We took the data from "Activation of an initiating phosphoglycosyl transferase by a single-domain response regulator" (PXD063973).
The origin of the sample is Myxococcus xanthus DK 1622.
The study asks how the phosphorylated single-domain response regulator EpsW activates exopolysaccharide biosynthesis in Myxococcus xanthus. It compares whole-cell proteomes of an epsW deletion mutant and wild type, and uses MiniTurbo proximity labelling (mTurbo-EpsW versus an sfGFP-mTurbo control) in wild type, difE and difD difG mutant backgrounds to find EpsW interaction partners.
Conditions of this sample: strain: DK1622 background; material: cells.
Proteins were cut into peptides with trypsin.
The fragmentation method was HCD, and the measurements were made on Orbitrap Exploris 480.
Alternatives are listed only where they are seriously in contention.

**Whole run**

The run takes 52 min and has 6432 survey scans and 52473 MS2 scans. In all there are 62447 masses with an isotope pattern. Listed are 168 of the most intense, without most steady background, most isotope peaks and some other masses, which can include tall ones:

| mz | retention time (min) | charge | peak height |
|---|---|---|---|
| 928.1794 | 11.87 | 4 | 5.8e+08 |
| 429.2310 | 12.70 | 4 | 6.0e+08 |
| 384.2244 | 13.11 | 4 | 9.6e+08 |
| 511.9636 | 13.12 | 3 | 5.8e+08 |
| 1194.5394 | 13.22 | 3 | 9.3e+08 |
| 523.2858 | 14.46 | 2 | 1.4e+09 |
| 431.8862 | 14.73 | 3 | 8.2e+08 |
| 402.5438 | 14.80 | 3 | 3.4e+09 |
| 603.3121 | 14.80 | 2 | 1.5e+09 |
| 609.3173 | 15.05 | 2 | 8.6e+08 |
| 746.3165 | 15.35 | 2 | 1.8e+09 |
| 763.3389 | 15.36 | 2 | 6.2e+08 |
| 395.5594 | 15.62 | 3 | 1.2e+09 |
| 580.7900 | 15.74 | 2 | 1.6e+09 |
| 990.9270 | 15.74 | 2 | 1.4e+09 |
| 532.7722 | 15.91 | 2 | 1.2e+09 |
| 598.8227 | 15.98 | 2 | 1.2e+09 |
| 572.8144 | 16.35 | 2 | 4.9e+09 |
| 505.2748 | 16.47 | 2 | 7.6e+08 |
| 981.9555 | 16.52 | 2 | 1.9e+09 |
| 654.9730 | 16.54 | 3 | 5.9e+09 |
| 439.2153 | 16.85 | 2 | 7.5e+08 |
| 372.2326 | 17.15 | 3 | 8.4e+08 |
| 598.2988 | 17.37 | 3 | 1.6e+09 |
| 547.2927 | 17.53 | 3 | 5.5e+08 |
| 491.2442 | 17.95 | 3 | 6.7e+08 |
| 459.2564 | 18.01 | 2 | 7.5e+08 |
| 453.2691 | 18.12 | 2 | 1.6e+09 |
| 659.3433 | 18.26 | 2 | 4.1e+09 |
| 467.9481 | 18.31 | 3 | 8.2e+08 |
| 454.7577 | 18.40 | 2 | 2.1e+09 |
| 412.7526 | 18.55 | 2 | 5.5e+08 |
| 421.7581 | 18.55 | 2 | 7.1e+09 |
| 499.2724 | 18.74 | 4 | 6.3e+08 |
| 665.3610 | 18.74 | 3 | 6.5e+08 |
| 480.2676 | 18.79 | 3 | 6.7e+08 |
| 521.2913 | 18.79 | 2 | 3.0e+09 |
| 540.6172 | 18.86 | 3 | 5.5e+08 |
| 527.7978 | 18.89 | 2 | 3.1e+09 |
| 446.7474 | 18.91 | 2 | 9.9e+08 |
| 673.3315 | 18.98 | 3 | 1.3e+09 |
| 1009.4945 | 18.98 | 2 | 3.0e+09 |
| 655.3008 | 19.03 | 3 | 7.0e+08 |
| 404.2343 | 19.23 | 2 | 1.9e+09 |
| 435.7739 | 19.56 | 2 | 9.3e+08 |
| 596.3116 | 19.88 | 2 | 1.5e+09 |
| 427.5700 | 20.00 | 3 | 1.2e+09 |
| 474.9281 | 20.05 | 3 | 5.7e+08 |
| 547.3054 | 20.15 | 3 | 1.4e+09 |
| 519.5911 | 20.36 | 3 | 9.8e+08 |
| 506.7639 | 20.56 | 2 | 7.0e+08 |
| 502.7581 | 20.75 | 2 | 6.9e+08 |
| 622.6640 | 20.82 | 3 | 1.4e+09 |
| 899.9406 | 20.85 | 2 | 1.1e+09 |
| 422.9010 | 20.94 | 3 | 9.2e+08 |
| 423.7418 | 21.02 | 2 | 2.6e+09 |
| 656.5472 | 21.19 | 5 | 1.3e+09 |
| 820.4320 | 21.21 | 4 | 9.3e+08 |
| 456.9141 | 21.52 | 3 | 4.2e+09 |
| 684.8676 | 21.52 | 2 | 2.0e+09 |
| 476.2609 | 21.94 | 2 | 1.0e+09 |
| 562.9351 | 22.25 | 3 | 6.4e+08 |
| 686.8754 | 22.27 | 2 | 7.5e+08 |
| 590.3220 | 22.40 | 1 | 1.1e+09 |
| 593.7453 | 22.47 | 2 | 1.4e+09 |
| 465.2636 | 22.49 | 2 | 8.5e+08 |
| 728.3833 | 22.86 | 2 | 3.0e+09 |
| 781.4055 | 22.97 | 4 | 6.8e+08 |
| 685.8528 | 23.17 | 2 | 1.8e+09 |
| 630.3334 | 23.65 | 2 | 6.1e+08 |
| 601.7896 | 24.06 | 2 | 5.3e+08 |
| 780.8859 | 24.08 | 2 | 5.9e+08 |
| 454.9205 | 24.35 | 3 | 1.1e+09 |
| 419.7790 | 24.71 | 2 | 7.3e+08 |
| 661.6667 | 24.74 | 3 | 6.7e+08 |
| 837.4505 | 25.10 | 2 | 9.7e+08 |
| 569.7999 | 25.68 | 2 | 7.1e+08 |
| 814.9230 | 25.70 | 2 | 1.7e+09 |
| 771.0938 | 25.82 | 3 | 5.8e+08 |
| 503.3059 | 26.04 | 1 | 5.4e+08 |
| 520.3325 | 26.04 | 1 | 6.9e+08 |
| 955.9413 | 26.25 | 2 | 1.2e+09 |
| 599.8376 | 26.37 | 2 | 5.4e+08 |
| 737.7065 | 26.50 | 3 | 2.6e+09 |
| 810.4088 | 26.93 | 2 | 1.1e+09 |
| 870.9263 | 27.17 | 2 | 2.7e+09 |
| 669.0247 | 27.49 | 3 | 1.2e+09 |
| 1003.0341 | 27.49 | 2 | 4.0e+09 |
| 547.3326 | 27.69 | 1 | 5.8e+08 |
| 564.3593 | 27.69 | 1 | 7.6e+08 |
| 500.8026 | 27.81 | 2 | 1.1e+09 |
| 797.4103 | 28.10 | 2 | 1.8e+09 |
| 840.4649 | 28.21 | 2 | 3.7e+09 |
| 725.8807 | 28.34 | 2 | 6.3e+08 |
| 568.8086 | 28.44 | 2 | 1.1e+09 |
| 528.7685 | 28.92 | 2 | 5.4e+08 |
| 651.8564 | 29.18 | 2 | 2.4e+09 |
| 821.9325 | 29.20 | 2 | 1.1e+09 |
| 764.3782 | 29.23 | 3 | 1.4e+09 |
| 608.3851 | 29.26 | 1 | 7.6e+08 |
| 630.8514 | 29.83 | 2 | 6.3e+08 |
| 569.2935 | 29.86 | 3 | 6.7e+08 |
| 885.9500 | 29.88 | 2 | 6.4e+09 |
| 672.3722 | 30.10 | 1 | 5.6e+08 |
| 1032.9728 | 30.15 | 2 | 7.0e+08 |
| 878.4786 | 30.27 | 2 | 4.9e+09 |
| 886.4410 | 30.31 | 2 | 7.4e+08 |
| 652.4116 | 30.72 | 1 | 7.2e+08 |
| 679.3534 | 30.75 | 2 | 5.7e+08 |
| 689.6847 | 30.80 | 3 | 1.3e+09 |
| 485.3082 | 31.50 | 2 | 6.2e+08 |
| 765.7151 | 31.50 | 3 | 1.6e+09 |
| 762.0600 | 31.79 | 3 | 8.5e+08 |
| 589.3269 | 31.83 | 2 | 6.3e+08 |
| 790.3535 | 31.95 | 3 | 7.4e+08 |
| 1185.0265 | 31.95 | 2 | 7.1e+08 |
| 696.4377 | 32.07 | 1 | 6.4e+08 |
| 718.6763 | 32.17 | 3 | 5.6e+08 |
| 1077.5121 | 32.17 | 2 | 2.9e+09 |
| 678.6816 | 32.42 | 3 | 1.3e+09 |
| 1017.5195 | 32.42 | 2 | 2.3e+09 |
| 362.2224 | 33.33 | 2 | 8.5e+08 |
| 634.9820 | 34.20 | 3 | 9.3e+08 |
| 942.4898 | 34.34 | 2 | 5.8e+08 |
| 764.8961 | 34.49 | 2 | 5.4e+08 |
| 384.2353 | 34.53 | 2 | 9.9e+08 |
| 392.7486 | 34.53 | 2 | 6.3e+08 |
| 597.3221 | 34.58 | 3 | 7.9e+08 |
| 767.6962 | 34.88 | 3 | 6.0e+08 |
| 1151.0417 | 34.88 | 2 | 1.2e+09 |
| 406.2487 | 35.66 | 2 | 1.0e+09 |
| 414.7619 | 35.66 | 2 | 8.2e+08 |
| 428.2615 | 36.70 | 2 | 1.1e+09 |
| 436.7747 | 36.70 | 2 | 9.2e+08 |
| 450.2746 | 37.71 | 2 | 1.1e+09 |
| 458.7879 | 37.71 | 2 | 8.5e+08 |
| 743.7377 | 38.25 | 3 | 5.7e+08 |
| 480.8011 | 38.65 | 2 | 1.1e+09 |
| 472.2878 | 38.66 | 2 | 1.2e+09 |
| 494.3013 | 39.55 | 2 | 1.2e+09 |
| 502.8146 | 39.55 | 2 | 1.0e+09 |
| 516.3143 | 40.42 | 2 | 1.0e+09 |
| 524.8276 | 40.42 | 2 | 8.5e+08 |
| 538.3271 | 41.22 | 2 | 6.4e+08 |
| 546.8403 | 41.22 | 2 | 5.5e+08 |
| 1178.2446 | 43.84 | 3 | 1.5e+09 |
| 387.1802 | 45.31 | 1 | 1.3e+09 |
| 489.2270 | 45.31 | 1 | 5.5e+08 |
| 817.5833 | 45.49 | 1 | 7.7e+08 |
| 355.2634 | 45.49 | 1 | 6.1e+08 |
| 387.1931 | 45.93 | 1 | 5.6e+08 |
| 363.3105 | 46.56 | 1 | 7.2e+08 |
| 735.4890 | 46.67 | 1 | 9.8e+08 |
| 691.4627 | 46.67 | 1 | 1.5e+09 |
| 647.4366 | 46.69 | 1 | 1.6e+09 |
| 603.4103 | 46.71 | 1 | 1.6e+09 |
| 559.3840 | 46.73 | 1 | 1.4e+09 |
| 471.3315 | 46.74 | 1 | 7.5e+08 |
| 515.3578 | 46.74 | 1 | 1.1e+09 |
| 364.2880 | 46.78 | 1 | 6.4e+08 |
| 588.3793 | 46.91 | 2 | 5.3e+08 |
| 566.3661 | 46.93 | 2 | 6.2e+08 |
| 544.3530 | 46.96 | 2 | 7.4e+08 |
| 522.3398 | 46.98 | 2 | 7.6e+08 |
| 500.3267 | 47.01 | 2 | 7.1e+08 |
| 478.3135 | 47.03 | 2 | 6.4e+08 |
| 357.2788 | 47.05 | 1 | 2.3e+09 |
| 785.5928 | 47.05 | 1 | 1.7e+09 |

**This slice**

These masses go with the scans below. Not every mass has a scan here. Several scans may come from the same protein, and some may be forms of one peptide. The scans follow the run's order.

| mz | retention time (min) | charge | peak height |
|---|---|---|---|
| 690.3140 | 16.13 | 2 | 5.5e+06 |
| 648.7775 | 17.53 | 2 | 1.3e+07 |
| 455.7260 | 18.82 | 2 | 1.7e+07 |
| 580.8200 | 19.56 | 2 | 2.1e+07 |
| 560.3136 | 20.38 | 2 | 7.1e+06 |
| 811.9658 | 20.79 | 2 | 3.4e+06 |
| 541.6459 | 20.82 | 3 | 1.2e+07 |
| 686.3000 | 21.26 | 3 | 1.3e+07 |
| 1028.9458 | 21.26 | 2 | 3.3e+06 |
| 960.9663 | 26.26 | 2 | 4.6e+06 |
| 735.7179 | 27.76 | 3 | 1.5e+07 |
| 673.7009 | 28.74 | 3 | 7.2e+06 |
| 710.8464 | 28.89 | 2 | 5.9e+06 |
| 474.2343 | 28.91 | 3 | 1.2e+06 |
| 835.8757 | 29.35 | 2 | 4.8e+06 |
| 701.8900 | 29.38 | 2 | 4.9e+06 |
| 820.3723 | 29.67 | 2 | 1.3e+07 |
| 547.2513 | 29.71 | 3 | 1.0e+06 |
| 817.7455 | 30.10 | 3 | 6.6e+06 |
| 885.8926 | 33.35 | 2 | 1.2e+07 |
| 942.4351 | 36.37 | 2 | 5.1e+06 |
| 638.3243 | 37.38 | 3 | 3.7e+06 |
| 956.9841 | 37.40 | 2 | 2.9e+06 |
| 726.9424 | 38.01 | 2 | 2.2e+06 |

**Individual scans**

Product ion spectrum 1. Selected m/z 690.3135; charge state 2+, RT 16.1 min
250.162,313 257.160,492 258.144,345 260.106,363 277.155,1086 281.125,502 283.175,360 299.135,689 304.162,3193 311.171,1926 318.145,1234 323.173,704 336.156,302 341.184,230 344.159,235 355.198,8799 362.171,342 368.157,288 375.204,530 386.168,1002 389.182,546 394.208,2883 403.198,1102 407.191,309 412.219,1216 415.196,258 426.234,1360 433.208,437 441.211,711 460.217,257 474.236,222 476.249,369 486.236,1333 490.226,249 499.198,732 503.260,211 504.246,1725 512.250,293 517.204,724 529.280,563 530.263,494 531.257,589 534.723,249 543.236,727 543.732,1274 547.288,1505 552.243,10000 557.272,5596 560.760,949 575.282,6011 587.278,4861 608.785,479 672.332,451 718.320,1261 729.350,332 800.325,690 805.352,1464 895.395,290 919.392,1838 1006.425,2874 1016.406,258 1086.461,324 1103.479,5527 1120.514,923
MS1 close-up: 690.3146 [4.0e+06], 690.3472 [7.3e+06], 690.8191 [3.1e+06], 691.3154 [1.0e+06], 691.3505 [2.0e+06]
Matches:
- YLPSNSMPADER (almost certain, 99%)
From: RNA polymerase sigma factor (BHS09_29345, A0AAE6KUS7)
Ion assignments:
277.155: b2
281.125: int PSN-18
299.135: int PSN
304.162: y2
386.168: int PSNS
412.219: int LPSN
490.226: y4
517.204: int PSNSM
543.236: y10-18^2
543.732: y10-17^2
547.288: a5
552.243: y10^2
557.272: b5-18
575.282: b5
587.278: y5
608.785: y11^2
718.320: y6
805.352: y7
919.392: y8
1006.425: y9
1086.461: y10-17
1103.479: y10

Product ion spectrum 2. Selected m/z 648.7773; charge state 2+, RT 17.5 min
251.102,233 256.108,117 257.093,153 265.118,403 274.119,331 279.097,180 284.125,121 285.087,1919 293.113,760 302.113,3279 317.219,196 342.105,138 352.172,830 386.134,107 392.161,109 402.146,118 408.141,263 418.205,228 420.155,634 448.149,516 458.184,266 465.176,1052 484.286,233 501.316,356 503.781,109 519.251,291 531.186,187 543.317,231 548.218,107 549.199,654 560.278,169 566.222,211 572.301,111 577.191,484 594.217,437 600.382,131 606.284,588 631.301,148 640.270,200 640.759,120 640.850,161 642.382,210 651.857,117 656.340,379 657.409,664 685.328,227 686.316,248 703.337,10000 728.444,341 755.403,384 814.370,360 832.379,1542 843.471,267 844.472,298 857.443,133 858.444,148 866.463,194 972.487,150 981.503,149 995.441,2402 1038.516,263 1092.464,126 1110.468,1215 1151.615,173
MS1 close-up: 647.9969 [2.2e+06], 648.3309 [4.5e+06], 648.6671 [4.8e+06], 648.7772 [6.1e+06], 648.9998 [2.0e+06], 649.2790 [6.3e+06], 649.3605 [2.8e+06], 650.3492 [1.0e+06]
Matches:
- WDYEPSTGDAR (almost certain, 99%)
From: Phosphoribosyl transferase domain protein (MXAN_1075, Q1DDD8)
Ion assignments:
251.102: int DY-28
265.118: int YE-28
274.119: a2
279.097: int DY
293.113: int YE
302.113: b2
352.172: y7^2
408.141: int DYE
418.205: y4
458.184: int PSTGD
465.176: b3
519.251: y5
566.222: a4
594.217: b4
606.284: y6
640.270: parent-17^2
685.328: y7-18
686.316: y7-17
703.337: y7
814.370: y8-18
832.379: y8
995.441: y9
1092.464: y10-18
1110.468: y10

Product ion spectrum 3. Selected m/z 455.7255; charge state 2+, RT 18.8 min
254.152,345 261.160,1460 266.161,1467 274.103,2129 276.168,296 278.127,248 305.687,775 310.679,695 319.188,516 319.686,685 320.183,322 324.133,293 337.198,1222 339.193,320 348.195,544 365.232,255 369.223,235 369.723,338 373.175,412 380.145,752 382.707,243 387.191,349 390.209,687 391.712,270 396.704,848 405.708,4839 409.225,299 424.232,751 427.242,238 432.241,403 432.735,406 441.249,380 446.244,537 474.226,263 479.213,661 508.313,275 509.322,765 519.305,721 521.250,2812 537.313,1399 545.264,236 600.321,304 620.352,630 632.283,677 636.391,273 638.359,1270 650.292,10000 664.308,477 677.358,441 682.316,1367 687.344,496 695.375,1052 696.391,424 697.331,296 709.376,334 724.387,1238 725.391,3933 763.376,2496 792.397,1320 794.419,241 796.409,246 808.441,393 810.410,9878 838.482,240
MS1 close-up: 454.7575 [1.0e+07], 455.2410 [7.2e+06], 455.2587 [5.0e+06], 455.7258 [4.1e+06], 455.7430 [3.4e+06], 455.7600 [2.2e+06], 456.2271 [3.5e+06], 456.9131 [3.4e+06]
Matches:
- FLMEQSR (more likely than not, 80%)
- FLEMQSR (less likely, 5%)
From: Uncharacterized protein (MXAN_1968, Q1DAX0), if the peptide is right
Ion assignments for the leading candidate:
261.160: b2
390.209: y3
650.292: y5
763.376: y6

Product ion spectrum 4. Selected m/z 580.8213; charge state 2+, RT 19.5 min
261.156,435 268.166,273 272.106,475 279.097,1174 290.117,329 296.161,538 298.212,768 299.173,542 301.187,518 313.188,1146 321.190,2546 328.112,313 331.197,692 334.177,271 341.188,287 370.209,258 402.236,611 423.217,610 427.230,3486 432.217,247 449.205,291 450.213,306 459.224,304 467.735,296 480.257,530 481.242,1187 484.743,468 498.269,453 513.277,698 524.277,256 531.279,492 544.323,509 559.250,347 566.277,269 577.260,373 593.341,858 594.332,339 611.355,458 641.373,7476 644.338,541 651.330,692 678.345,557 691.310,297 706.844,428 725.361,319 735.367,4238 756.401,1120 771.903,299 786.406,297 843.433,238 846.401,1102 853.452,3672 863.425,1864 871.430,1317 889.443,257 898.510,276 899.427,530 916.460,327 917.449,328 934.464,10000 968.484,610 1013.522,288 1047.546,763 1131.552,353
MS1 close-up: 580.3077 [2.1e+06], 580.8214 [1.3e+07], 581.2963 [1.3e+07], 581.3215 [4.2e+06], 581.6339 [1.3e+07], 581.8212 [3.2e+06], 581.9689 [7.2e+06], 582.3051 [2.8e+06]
Matches:
- LIAQGFEASPK (almost certain, 99%)
From: RNA polymerase sigma factor (BHS09_29345, A0AAE6KUS7)
Ion assignments:
298.212: b3
313.188: y3-18
331.197: y3
370.209: int IAQG
402.236: y4
432.217: y8^2
459.224: y9-17^2
467.735: y9^2
524.277: y10^2
531.279: y5
678.345: y6
735.367: y7
846.401: y8-17
863.425: y8
916.460: y9-18
934.464: y9
1047.546: y10
Likely interfering peptide: QALQGLYDPDPSRPGK (3+, m/z 581.30): y3 301.187, b5 498.269, y5 544.323, b6 611.355, y6 641.373, y7 756.401, y8 853.452, b8 889.443, y9 968.484

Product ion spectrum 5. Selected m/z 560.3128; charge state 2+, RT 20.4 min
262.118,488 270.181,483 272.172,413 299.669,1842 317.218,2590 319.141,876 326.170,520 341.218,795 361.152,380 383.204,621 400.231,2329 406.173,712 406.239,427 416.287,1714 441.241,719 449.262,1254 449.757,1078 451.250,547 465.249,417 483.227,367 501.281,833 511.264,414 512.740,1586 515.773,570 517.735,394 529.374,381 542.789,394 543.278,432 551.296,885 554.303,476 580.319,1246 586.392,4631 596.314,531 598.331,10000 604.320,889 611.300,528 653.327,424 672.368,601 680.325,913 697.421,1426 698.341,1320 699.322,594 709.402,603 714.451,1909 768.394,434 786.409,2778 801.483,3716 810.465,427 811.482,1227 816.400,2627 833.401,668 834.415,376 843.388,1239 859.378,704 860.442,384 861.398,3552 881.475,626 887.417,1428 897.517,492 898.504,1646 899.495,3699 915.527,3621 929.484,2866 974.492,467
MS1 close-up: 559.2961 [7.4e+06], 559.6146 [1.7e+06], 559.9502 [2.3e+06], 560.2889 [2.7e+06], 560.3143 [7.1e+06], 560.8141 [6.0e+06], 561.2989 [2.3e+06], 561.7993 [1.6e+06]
Matches:
- GFNSQGIVAVK (almost certain, 99%)
From: Cell division protein FtsA (ftsA, Q1D0T5)
Ion assignments:
270.181: int GIV
317.218: y3
319.141: b3
341.218: int GIVA
406.173: b4
416.287: y4
449.262: y9-18^2
449.757: y9-17^2
529.374: y5
586.392: y6
697.421: y7-17
714.451: y7
801.483: y8
897.517: y9-18
898.504: y9-17
915.527: y9

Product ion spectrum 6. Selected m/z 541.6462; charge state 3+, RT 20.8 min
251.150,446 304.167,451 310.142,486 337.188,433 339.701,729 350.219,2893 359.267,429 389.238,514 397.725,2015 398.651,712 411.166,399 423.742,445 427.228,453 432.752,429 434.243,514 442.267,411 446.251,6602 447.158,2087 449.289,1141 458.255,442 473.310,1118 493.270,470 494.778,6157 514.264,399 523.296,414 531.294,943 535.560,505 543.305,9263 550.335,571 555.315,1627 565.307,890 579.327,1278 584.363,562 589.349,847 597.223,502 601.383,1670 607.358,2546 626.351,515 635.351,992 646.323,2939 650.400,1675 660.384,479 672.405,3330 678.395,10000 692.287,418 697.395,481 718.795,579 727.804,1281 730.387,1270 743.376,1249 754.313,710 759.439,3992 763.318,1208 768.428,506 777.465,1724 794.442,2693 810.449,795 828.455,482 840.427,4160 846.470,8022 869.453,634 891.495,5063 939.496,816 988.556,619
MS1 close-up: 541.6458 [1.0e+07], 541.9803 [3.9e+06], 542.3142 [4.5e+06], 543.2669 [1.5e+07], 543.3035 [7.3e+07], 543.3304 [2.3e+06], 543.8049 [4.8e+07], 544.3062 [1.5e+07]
Matches:
- VHIVTGAVSSAQNIVK (almost certain, 99%)
From: Cell division protein FtsA (ftsA, Q1D0T5)
Ion assignments:
339.701: b7^2
350.219: b3
359.267: y3
389.238: b8^2
423.742: y8^2
427.228: int AQNI
432.752: b9^2
449.289: b4
473.310: y4
550.335: b5
589.349: b6-18
607.358: b6
650.400: a7
660.384: b7-18
672.405: y6
678.395: b7
759.439: y7
777.465: b8
828.455: y8-18
846.470: y8

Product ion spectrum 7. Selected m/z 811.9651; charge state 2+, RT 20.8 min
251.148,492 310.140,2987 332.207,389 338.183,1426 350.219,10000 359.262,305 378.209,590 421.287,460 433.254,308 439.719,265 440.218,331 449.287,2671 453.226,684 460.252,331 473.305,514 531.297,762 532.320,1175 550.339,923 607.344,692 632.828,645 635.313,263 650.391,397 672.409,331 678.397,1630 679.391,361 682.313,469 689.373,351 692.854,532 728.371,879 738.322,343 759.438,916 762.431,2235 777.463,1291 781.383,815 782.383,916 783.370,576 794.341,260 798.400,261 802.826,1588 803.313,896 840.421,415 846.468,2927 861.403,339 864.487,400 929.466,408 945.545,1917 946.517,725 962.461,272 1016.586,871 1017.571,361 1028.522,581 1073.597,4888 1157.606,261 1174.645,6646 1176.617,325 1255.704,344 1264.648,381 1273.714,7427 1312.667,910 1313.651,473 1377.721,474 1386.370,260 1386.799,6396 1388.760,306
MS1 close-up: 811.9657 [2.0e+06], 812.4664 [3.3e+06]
Same neutral mass as scan 6, at another charge and at about the same time. The peaks in common include scan 6's b6, b7, b8, y3, y4, y6, y7 and y8.
Matches:
- VHIVTGAVSSAQNIVK (almost certain, 99%)
From: Cell division protein FtsA (ftsA, Q1D0T5)
Ion assignments:
251.148: int HI
332.207: b3-18
350.219: b3
359.262: y3
449.287: b4
473.305: y4
532.320: b5-18
550.339: b5
607.344: b6
632.828: b13^2
672.409: y6
678.397: b7
689.373: b14^2
759.438: y7
762.431: y15^2
777.463: b8
846.468: y8
864.487: b9
945.545: y9
1016.586: y10
1073.597: y11
1157.606: y12-17
1174.645: y12
1255.704: y13-18
1264.648: b13
1273.714: y13
1377.721: b14
1386.799: y14

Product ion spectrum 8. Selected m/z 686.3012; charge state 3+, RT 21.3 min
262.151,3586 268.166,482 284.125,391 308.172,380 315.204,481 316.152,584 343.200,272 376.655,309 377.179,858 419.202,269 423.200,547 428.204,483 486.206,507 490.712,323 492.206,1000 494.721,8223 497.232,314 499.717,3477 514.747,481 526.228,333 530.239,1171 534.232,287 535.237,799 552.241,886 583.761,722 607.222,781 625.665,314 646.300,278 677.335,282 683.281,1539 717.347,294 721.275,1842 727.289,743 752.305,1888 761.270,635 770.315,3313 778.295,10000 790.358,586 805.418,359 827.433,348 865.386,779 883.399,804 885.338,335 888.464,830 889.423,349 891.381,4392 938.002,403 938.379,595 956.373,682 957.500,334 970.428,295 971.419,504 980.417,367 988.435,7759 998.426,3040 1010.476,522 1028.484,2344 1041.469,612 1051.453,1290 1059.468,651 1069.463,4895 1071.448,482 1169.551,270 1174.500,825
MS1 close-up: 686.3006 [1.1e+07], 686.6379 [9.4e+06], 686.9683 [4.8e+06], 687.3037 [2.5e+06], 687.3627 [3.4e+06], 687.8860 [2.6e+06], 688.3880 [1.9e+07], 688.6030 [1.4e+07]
Matches:
- LGHDEMSIDAPLGNDDDSR (almost certain, 99%)
From: RNA polymerase sigma factor (BHS09_29345, A0AAE6KUS7)
Ion assignments:
262.151: y2
268.166: int PLG
284.125: int DAP
308.172: b3
316.152: int SID
376.655: b7-18^2
377.179: y3
423.200: b4
486.206: y9-17^2
490.712: b9-18^2
492.206: y4
494.721: y9^2
497.232: int PLGND
499.717: b9^2
526.228: b10-18^2
530.239: y10^2
534.232: b5-18
535.237: b10^2
552.241: b5
583.761: b11^2
683.281: b6
721.275: y6
752.305: b7-18
761.270: y7-17
770.315: b7
778.295: y7
865.386: b8-18
883.399: b8
891.381: y8
970.428: y9-18
980.417: b9-18
988.435: y9
998.426: b9
1041.469: y10-18
1051.453: b10-18
1059.468: y10
1069.463: b10
1174.500: y11

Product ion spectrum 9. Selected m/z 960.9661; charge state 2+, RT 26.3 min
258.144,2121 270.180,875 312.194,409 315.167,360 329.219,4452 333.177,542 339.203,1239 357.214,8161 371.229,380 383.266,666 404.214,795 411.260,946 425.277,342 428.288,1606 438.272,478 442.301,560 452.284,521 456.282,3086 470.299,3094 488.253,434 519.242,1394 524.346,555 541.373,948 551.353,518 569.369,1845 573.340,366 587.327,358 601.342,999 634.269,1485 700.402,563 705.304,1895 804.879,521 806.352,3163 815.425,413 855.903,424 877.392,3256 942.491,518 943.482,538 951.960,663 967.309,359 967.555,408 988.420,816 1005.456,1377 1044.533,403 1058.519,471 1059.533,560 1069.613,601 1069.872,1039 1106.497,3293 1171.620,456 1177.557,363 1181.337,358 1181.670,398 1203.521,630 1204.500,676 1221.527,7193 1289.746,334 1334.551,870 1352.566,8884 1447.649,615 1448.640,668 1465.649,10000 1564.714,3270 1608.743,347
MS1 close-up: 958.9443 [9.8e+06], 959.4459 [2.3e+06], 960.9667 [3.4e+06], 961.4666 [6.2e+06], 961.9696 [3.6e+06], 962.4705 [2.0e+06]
Matches:
- VSGLVLMDTQATADDAEGK (almost certain, 99%)
From: Hydrolase, alpha/beta fold family (MXAN_3278, Q1D796)
Ion assignments:
258.144: int SGL
270.180: int GLV
315.167: y3-18
329.219: a4
333.177: y3
339.203: b4-18
357.214: b4
383.266: int GLVL
404.214: y4
428.288: a5
438.272: b5-18
456.282: b5
519.242: y5
541.373: a6
551.353: b6-18
569.369: b6
634.269: y6
700.402: b7
705.304: y7
806.352: y8
815.425: b8
877.392: y9
951.960: parent-18^2
988.420: y10-17
1005.456: y10
1044.533: b10
1106.497: y11
1203.521: y12-18
1204.500: y12-17
1221.527: y12
1334.551: y13-18
1352.566: y13
1447.649: y14-18
1465.649: y14
1564.714: y15

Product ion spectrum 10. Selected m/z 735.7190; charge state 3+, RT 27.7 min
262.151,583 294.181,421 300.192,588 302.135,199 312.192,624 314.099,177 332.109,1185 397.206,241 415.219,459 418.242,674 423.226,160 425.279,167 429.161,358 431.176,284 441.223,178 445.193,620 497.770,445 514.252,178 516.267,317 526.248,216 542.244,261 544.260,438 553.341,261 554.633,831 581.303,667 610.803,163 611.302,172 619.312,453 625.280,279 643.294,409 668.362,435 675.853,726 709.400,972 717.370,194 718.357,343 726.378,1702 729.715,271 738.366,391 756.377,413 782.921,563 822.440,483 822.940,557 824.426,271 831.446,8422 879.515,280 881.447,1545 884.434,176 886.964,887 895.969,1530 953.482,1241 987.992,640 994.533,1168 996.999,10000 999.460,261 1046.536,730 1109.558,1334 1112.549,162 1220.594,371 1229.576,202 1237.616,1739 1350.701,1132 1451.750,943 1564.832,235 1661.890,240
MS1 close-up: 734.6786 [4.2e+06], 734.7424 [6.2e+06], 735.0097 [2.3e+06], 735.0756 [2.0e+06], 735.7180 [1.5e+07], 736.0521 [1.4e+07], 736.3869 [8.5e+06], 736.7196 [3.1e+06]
Matches:
- LVSDEPLTLQDIGDKYGVSR (almost certain, 99%)
From: RNA polymerase sigma factor (BHS09_29345, A0AAE6KUS7)
Ion assignments:
262.151: y2
294.181: int PLT-18
300.192: b3
302.135: int VSD
312.192: int PLT
314.099: int SDE-18
332.109: int SDE
397.206: b4-18
415.219: b4
418.242: y4
425.279: int PLTL
429.161: int SDEP
431.176: int VSDE
441.223: y8^2
497.770: y9^2
516.267: a5
526.248: b5-18
544.260: b5
581.303: y5
610.803: y11-17^2
611.302: y11-17^2 M+1
619.312: y11^2
668.362: int PLTLQD
675.853: y12^2
709.400: y6
717.370: y13-18^2
726.378: y13^2
729.715: parent-18^3
782.921: y14^2
822.440: y15-18^2
822.940: y15-17^2
824.426: y7
831.446: y15^2
881.447: y8
886.964: y16-18^2
895.969: y16^2
953.482: y17^2
987.992: y18-18^2
994.533: y9
996.999: y18^2
1046.536: y19^2
1109.558: y10
1220.594: y11-17
1237.616: y11
1350.701: y12
1451.750: y13
1564.832: y14
1661.890: y15

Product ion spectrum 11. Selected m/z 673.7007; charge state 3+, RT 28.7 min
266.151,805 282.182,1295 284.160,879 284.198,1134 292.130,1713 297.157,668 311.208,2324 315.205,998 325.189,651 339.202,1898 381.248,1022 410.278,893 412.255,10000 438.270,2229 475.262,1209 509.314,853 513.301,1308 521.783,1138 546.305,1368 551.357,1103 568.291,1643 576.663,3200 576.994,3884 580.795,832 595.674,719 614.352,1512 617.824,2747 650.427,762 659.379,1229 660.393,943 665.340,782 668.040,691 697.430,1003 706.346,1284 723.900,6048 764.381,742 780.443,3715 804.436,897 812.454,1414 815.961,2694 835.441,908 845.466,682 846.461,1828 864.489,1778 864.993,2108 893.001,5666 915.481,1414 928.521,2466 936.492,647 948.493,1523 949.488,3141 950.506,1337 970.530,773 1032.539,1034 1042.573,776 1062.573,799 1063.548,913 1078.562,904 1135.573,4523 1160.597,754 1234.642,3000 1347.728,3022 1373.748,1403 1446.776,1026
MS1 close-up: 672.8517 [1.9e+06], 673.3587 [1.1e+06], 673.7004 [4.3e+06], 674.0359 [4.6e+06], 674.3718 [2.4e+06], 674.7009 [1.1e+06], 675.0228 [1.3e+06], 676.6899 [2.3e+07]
Matches:
- YAGPALVIVGEHDALTPPAK (more likely than not, 65%)
- YAGPALVIVGEHDAITPPAK (less likely, 30%)
From: Hydrolase, alpha/beta fold family (MXAN_3278, Q1D796)
Ion assignments for the leading candidate:
266.151: int PPA
282.182: int PAL
284.198: int ALV
292.130: b3
297.157: int AGPA
315.205: y3
339.202: int GPAL
381.248: int PALV
412.255: y4
475.262: y9^2
513.301: y5
568.291: y11^2
576.663: y17^3
576.994: y17^3 M+1
617.824: y12^2
697.430: y7
723.900: y14^2
780.443: y15^2
812.454: y8
815.961: y16^2
864.489: y17^2
864.993: y17^2 M+1
893.001: y18^2
928.521: y19^2
1078.562: y10
1135.573: y11
1234.642: y12
1347.728: y13

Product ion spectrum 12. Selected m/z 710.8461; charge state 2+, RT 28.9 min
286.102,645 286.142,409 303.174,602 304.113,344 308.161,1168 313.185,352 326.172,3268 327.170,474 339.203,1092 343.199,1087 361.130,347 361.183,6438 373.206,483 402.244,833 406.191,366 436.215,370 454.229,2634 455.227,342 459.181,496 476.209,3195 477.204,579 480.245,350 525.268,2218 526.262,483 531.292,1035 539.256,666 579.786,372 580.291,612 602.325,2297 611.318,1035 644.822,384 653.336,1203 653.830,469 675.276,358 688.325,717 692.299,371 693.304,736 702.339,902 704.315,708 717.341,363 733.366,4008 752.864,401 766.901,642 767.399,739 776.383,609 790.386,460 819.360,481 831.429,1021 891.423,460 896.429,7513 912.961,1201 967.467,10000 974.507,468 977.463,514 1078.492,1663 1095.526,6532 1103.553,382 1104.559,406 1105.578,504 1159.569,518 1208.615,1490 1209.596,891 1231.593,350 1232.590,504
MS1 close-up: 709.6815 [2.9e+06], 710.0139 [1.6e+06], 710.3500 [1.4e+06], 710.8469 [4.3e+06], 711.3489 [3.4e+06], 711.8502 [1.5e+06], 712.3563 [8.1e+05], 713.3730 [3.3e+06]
Matches:
- DPLQAYMAEVQR (almost certain, 99%)
From: RNA polymerase sigma factor (BHS09_29345, A0AAE6KUS7)
Ion assignments:
303.174: y2
308.161: b3-18
313.185: int LQA
326.172: b3
339.203: int PLQ
402.244: y3
436.215: b4-18
454.229: b4
525.268: b5
531.292: y4
539.256: y9-18^2
602.325: y5
644.822: y11-17^2
653.336: y11^2
688.325: b6
702.339: parent-17^2
733.366: y6
896.429: y7
967.467: y8
1078.492: y9-17
1095.526: y9
1208.615: y10

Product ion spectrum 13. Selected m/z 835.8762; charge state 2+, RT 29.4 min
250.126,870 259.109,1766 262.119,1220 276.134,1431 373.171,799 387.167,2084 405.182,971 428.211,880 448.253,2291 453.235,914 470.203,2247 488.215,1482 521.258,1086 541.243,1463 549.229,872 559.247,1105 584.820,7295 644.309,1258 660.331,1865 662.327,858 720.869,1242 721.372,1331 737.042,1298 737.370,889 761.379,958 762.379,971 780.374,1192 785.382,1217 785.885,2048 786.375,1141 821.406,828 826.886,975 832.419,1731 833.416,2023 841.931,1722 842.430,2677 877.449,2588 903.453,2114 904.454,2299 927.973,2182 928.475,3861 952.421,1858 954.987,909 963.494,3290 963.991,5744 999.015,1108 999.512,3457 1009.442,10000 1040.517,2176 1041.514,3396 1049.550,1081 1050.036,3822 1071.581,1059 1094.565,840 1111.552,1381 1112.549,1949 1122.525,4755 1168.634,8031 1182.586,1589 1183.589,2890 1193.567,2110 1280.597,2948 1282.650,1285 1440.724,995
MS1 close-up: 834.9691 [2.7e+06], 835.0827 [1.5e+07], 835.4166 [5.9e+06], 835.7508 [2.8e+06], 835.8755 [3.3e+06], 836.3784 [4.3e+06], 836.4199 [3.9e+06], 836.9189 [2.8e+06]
Matches:
- GFGESALGDGPTEMFR (almost certain, 99%)
From: Hydrolase, alpha/beta fold family (MXAN_3278, Q1D796)
Ion assignments:
262.119: b3
549.229: b6
644.309: b7-18
780.374: y6
952.421: y8
1009.442: y9
1122.525: y10
1193.567: y11
1280.597: y12
Likely interfering peptide: EFQTAATALESAVAAHAATPDATTR (3+, m/z 834.41): y4 448.253, y6 660.331, y7 761.379, y8 832.419, y9 903.453, y10 1040.517, y11 1111.552, y12 1182.586

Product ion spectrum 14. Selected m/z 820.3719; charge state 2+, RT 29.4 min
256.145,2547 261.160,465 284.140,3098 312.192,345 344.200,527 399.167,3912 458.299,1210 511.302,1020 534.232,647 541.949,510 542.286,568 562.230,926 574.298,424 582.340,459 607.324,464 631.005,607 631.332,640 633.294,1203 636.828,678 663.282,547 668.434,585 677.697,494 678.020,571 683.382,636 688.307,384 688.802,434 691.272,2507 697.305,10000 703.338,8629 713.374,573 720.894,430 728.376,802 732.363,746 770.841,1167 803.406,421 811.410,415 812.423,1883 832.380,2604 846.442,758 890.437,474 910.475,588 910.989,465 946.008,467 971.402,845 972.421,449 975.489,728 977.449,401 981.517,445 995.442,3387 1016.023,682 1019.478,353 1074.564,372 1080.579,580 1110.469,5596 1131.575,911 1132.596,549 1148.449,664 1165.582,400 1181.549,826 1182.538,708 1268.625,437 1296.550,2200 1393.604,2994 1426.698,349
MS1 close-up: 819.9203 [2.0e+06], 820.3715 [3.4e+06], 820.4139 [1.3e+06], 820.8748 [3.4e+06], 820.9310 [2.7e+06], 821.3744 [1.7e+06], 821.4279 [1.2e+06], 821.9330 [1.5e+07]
Relative to scan 2, the neutral mass is about 343.19 Da heavier. Recurring here: that scan's y7, y8, y9 and y10.
Matches:
- VFPWDYEPSTGDAR (almost certain, 99%)
From: Phosphoribosyl transferase domain protein (MXAN_1075, Q1DDD8)
Ion assignments:
256.145: int PW-28
284.140: int PW
344.200: b3
399.167: int PWD
562.230: int PWDY
688.307: y12-18^2
691.272: int PWDYE
697.305: y12^2
703.338: y7
770.841: y13^2
832.380: y8
995.442: y9
1110.469: y10
1296.550: y11
1393.604: y12

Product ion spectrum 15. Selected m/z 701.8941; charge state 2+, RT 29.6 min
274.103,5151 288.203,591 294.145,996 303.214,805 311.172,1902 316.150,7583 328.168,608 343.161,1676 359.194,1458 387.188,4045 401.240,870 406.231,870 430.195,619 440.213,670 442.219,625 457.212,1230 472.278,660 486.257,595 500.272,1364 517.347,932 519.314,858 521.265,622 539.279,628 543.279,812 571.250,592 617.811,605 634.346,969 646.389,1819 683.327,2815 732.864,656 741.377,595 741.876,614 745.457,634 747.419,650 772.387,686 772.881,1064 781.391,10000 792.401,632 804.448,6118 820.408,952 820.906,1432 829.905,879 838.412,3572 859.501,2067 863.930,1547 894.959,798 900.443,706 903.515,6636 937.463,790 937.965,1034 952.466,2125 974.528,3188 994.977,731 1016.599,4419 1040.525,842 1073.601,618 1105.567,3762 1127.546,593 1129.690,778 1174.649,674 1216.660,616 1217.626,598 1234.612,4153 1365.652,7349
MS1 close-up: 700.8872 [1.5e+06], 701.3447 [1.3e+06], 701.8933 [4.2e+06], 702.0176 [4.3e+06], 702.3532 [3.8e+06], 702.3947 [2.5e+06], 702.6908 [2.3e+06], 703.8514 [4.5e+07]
Matches:
- SGEIIVGLDIGTTK (almost certain, 99%)
From: Cell division protein FtsA (ftsA, Q1D0T5)
Ion assignments:
274.103: b3
359.194: a4
387.188: b4
406.231: y4
472.278: a5
500.272: b5
519.314: y5
634.346: y6
747.419: y7
804.448: y8
903.515: y9
1016.599: y10
1129.690: y11

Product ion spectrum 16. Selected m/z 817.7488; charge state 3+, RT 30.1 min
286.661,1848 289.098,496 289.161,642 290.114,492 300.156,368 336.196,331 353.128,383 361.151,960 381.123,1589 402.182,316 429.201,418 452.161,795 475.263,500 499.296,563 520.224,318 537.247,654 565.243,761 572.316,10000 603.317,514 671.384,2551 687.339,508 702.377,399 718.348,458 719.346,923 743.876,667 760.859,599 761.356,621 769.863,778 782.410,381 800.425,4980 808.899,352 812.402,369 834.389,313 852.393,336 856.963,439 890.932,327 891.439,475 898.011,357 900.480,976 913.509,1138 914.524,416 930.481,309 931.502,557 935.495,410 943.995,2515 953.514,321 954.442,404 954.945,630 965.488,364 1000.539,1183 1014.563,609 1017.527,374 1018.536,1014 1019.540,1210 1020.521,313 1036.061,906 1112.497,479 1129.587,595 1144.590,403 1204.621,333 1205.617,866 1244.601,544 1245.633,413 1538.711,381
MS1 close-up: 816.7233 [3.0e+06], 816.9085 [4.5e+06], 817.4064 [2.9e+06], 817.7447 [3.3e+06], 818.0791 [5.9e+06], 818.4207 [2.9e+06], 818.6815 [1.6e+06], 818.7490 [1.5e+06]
Matches:
- YGC(cam)ALSSLINKDDTIEVPSVGGR (highly likely, 90%)
From: Cell division protein FtsA (ftsA, Q1D0T5)
Ion assignments:
286.661: y6^2
289.098: int GC(cam)A
289.161: y3
336.196: y7^2
353.128: a3
381.123: b3
402.182: int GC(cam)AL
452.161: b4
475.263: y5
537.247: a5
565.243: b5
572.316: y6
671.384: y7
743.876: y14^2
760.859: b14-18^2
761.356: b14-17^2
769.863: b14^2
782.410: y8-18
800.425: y8
834.389: b8-18
852.393: b8
856.963: y16^2
890.932: b16^2
891.439: b16^2 M+1
900.480: y17^2
913.509: y9
943.995: y18^2
1000.539: y19^2
1014.563: y10
1036.061: y20^2
1129.587: y11
1144.590: y22^2
1538.711: b14
Likely interfering peptide: VAEEWSLVDNLSGGR (2+, m/z 816.41): b3 300.156, b4 429.201, y6 603.317, y7 718.348, y10 1017.527

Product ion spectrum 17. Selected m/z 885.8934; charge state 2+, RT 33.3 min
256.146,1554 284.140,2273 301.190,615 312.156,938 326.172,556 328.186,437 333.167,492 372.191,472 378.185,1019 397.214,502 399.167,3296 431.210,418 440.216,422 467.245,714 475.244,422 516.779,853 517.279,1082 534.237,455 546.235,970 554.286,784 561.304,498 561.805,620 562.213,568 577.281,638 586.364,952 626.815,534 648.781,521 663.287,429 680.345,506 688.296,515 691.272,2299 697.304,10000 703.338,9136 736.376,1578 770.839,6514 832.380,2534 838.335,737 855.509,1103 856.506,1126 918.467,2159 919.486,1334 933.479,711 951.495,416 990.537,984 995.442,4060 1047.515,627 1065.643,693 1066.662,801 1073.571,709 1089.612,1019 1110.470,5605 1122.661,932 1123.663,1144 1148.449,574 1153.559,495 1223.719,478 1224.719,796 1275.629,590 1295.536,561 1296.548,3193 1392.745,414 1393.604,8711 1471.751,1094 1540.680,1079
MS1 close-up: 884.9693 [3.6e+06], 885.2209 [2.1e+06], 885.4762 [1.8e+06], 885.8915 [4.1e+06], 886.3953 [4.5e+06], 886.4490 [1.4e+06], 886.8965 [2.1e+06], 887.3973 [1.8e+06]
Against scan 14, this peptide measures about 131.04 Da heavier. The peaks in common include that scan's y7, y8, y9, y10, y11, y12, y12^2 and y13^2.
Matches:
- MVFPWDYEPSTGDAR (almost certain, 99%)
From: Phosphoribosyl transferase domain protein (MXAN_1075, Q1DDD8)
Ion assignments:
256.146: int PW-28
284.140: int PW
378.185: b3
399.167: int PWD
431.210: int FPW
546.235: int FPWD
648.781: y11^2
688.296: y12-18^2
691.272: int PWDYE
697.304: y12^2
703.338: y7
770.839: y13^2
832.380: y8
995.442: y9
1110.470: y10
1296.548: y11
1393.604: y12
1540.680: y13

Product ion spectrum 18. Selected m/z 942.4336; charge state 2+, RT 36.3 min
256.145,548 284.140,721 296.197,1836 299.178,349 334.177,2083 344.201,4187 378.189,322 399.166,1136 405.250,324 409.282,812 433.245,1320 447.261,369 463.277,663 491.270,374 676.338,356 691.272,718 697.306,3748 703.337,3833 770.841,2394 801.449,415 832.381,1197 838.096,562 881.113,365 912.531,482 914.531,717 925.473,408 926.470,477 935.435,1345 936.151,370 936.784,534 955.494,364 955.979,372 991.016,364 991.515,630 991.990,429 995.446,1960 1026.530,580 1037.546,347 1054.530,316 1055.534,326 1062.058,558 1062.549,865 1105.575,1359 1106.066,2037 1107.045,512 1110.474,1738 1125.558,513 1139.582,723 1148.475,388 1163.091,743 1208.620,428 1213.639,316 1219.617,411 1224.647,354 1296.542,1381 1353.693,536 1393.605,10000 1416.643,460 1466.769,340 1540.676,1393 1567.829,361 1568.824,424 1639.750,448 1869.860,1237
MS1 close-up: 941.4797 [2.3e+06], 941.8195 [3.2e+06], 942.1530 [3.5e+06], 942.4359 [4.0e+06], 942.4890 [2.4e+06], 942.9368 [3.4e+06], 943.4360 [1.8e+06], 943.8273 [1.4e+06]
Compared with scan 17, this peptide measures about 113.08 Da heavier. Shared peaks include that scan's y8, y9, y10, y11, y12, y12^2, y13 and y13^2. Shifted by that mass: that scan's b3 to 491.270 (b4 here).
Matches:
- LMVFPWDYEPSTGDAR (almost certain, 99%)
From: Phosphoribosyl transferase domain protein (MXAN_1075, Q1DDD8)
Ion assignments:
256.145: int PW-28
284.140: int PW
344.201: b3
378.189: int MVF
399.166: int PWD
463.277: a4
491.270: b4
691.272: int PWDYE
697.306: y12^2
703.337: y7
770.841: y13^2
832.381: y8
995.446: y9
1110.474: y10
1296.542: y11
1393.605: y12
1540.676: y13
1639.750: y14

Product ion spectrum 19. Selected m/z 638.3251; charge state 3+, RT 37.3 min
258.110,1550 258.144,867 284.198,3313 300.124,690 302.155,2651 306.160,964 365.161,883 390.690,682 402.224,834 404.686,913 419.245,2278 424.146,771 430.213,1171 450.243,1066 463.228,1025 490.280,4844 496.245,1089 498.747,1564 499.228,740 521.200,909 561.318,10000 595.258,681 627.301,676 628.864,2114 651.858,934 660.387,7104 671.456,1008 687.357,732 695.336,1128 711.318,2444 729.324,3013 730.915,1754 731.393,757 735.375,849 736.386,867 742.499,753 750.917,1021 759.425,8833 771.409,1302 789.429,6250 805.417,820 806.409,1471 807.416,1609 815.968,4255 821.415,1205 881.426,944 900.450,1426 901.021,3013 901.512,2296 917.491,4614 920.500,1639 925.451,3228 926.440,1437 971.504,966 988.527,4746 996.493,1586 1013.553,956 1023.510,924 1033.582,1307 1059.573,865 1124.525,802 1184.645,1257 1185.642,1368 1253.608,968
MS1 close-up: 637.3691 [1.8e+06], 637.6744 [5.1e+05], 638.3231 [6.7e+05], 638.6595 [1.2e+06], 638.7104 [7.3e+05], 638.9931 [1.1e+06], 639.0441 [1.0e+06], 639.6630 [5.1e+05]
Matches:
- MVAAGPDSPVAQEVAALMR (almost certain, 99%)
From: Hydrolase, alpha/beta fold family (MXAN_3278, Q1D796)
Ion assignments:
258.110: int QE
302.155: b3
306.160: y2
402.224: y3-17
419.245: y3
430.213: b5
450.243: y8-18^2
490.280: y4
561.318: y5
660.387: y6
711.318: b8-18
729.324: b8
771.409: y7-18
789.429: y7
806.409: y16^2
900.450: y8-17
917.491: y8
925.451: b10
971.504: y9-17
988.527: y9
996.493: b11
1184.645: y11
1185.642: y11 M+1

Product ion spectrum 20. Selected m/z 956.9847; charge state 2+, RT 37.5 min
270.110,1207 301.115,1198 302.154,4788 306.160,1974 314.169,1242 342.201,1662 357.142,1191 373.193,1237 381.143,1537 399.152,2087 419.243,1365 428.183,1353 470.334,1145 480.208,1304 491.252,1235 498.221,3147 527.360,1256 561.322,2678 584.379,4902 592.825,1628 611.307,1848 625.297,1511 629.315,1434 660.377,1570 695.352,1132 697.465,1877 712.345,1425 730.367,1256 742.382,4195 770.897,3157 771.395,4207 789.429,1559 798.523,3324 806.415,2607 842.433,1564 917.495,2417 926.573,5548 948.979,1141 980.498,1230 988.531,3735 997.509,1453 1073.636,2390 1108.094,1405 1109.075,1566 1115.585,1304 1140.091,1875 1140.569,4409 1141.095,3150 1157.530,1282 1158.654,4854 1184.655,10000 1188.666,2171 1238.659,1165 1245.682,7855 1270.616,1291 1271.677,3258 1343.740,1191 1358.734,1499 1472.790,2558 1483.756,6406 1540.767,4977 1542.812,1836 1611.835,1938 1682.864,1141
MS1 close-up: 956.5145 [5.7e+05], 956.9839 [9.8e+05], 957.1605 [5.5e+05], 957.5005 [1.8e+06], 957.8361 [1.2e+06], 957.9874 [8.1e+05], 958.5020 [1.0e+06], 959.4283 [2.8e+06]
Same neutral mass as scan 19, at another charge and at about the same time. Recurring here: scan 19's y3, y5, y6, y7, y8, y9, y11 and y16^2.
Matches:
- MVAAGPDSPVAQEVAALMR (almost certain, 99%)
From: Hydrolase, alpha/beta fold family (MXAN_3278, Q1D796)
Ion assignments:
270.110: int GPD
302.154: b3
306.160: y2
357.142: int GPDS
373.193: b4
419.243: y3
561.322: y5
592.825: y11^2
660.377: y6
742.382: y14^2
770.897: y15^2
771.395: y15^2 M+1
789.429: y7
806.415: y16^2
917.495: y8
988.531: y9
1184.655: y11
1271.677: y12
1483.756: y14
1540.767: y15
1611.835: y16
1682.864: y17
Likely interfering peptide: EEGTVITGQNQLQNLGDFGATLGGPILK (3+, m/z 957.50): y4 470.334, y5 527.360, y6 584.379, b6 629.315, y7 697.465, b7 730.367, y10 926.573, y11 1073.636, y12 1188.666, y13 1245.682

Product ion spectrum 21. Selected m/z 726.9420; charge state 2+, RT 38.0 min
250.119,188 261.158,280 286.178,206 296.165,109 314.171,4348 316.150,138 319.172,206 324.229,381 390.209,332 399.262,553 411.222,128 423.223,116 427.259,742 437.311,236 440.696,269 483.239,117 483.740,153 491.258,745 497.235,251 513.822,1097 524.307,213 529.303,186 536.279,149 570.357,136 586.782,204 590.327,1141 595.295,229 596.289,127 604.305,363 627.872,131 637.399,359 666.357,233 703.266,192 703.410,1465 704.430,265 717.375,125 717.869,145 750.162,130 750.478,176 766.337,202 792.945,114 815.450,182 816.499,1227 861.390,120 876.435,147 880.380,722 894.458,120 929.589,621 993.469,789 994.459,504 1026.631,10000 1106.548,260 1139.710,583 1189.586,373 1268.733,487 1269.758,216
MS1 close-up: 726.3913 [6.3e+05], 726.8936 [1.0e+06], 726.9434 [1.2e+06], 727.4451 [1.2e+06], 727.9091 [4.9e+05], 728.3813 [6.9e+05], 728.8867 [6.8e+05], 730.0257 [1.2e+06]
Matches:
- LAELPIILVTASGR (almost certain, 99%)
From: Response regulator (MXAN_7178, Q1CWD2)
Ion assignments:
286.178: a3
296.165: b3-18
314.171: b3
319.172: y3
324.229: int LPI
390.209: y4
399.262: a4
411.222: int AELP
427.259: b4
437.311: int LPII
491.258: y5
513.822: y10^2
524.307: b5
570.357: y11^2
590.327: y6
637.399: b6
703.410: y7
750.478: b7
816.499: y8
929.589: y9
1026.631: y10
1139.710: y11

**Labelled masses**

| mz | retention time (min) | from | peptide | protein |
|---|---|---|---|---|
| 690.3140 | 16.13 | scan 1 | YLPSNSMPADER | RNA polymerase sigma factor (A0AAE6KUS7) |
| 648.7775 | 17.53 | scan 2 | WDYEPSTGDAR | Phosphoribosyl transferase domain protein (Q1DDD8) |
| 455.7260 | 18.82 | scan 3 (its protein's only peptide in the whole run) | FLMEQSR (uncertain) | Uncharacterized protein (Q1DAX0), if the peptide is right (rests on one peptide) |
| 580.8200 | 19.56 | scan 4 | LIAQGFEASPK | RNA polymerase sigma factor (A0AAE6KUS7) |
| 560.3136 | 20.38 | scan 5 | GFNSQGIVAVK | ftsA |
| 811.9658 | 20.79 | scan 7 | VHIVTGAVSSAQNIVK | ftsA |
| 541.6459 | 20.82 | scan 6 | VHIVTGAVSSAQNIVK | ftsA |
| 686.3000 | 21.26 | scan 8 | LGHDEMSIDAPLGNDDDSR | RNA polymerase sigma factor (A0AAE6KUS7) |
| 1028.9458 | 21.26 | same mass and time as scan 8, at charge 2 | LGHDEMSIDAPLGNDDDSR | RNA polymerase sigma factor (A0AAE6KUS7) |
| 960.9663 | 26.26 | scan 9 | VSGLVLMDTQATADDAEGK | Hydrolase, alpha/beta fold family (Q1D796) |
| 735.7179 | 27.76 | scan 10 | LVSDEPLTLQDIGDKYGVSR | RNA polymerase sigma factor (A0AAE6KUS7) |
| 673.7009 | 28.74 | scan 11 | YAGPALVIVGEHDALTPPAK (I or L uncertain) | Hydrolase, alpha/beta fold family (Q1D796) |
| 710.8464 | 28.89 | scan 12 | DPLQAYMAEVQR | RNA polymerase sigma factor (A0AAE6KUS7) |
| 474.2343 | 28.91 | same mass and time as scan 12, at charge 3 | DPLQAYMAEVQR | RNA polymerase sigma factor (A0AAE6KUS7) |
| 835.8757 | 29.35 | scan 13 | GFGESALGDGPTEMFR | Hydrolase, alpha/beta fold family (Q1D796) |
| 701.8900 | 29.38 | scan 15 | SGEIIVGLDIGTTK | ftsA |
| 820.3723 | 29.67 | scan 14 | VFPWDYEPSTGDAR | Phosphoribosyl transferase domain protein (Q1DDD8) |
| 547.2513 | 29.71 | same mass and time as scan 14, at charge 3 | VFPWDYEPSTGDAR | Phosphoribosyl transferase domain protein (Q1DDD8) |
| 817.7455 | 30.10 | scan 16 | YGC(cam)ALSSLINKDDTIEVPSVGGR | ftsA |
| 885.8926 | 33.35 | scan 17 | MVFPWDYEPSTGDAR | Phosphoribosyl transferase domain protein (Q1DDD8) |
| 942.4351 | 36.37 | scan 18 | LMVFPWDYEPSTGDAR | Phosphoribosyl transferase domain protein (Q1DDD8) |
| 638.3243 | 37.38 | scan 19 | MVAAGPDSPVAQEVAALMR | Hydrolase, alpha/beta fold family (Q1D796) |
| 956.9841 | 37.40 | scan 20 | MVAAGPDSPVAQEVAALMR | Hydrolase, alpha/beta fold family (Q1D796) |
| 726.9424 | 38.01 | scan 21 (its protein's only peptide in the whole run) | LAELPIILVTASGR | Response regulator (Q1CWD2) (rests on one peptide) |

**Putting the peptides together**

- Scans 1, 4, 8, 10 and 12: 5 peptides of RNA polymerase sigma factor (BHS09_29345, A0AAE6KUS7). These scans cover residues 85-96, 217-227, 247-265, 272-283 and 316-335 of its 368 residues.
- Scans 2, 14, 17 and 18: 4 peptides of Phosphoribosyl transferase domain protein (MXAN_1075, Q1DDD8). These scans cover residues 222-237 of its 247 residues.
- Scans 5, 6, 7, 15 and 16: 4 peptides of Cell division protein FtsA (ftsA, Q1D0T5). These scans cover residues 6-19, 89-99, 157-172 and 260-282 of its 410 residues.
- Scans 9, 11, 13, 19 and 20: 4 peptides of Hydrolase, alpha/beta fold family (MXAN_3278, Q1D796). These scans cover residues 55-70, 110-128, 154-172 and 199-218 of its 265 residues.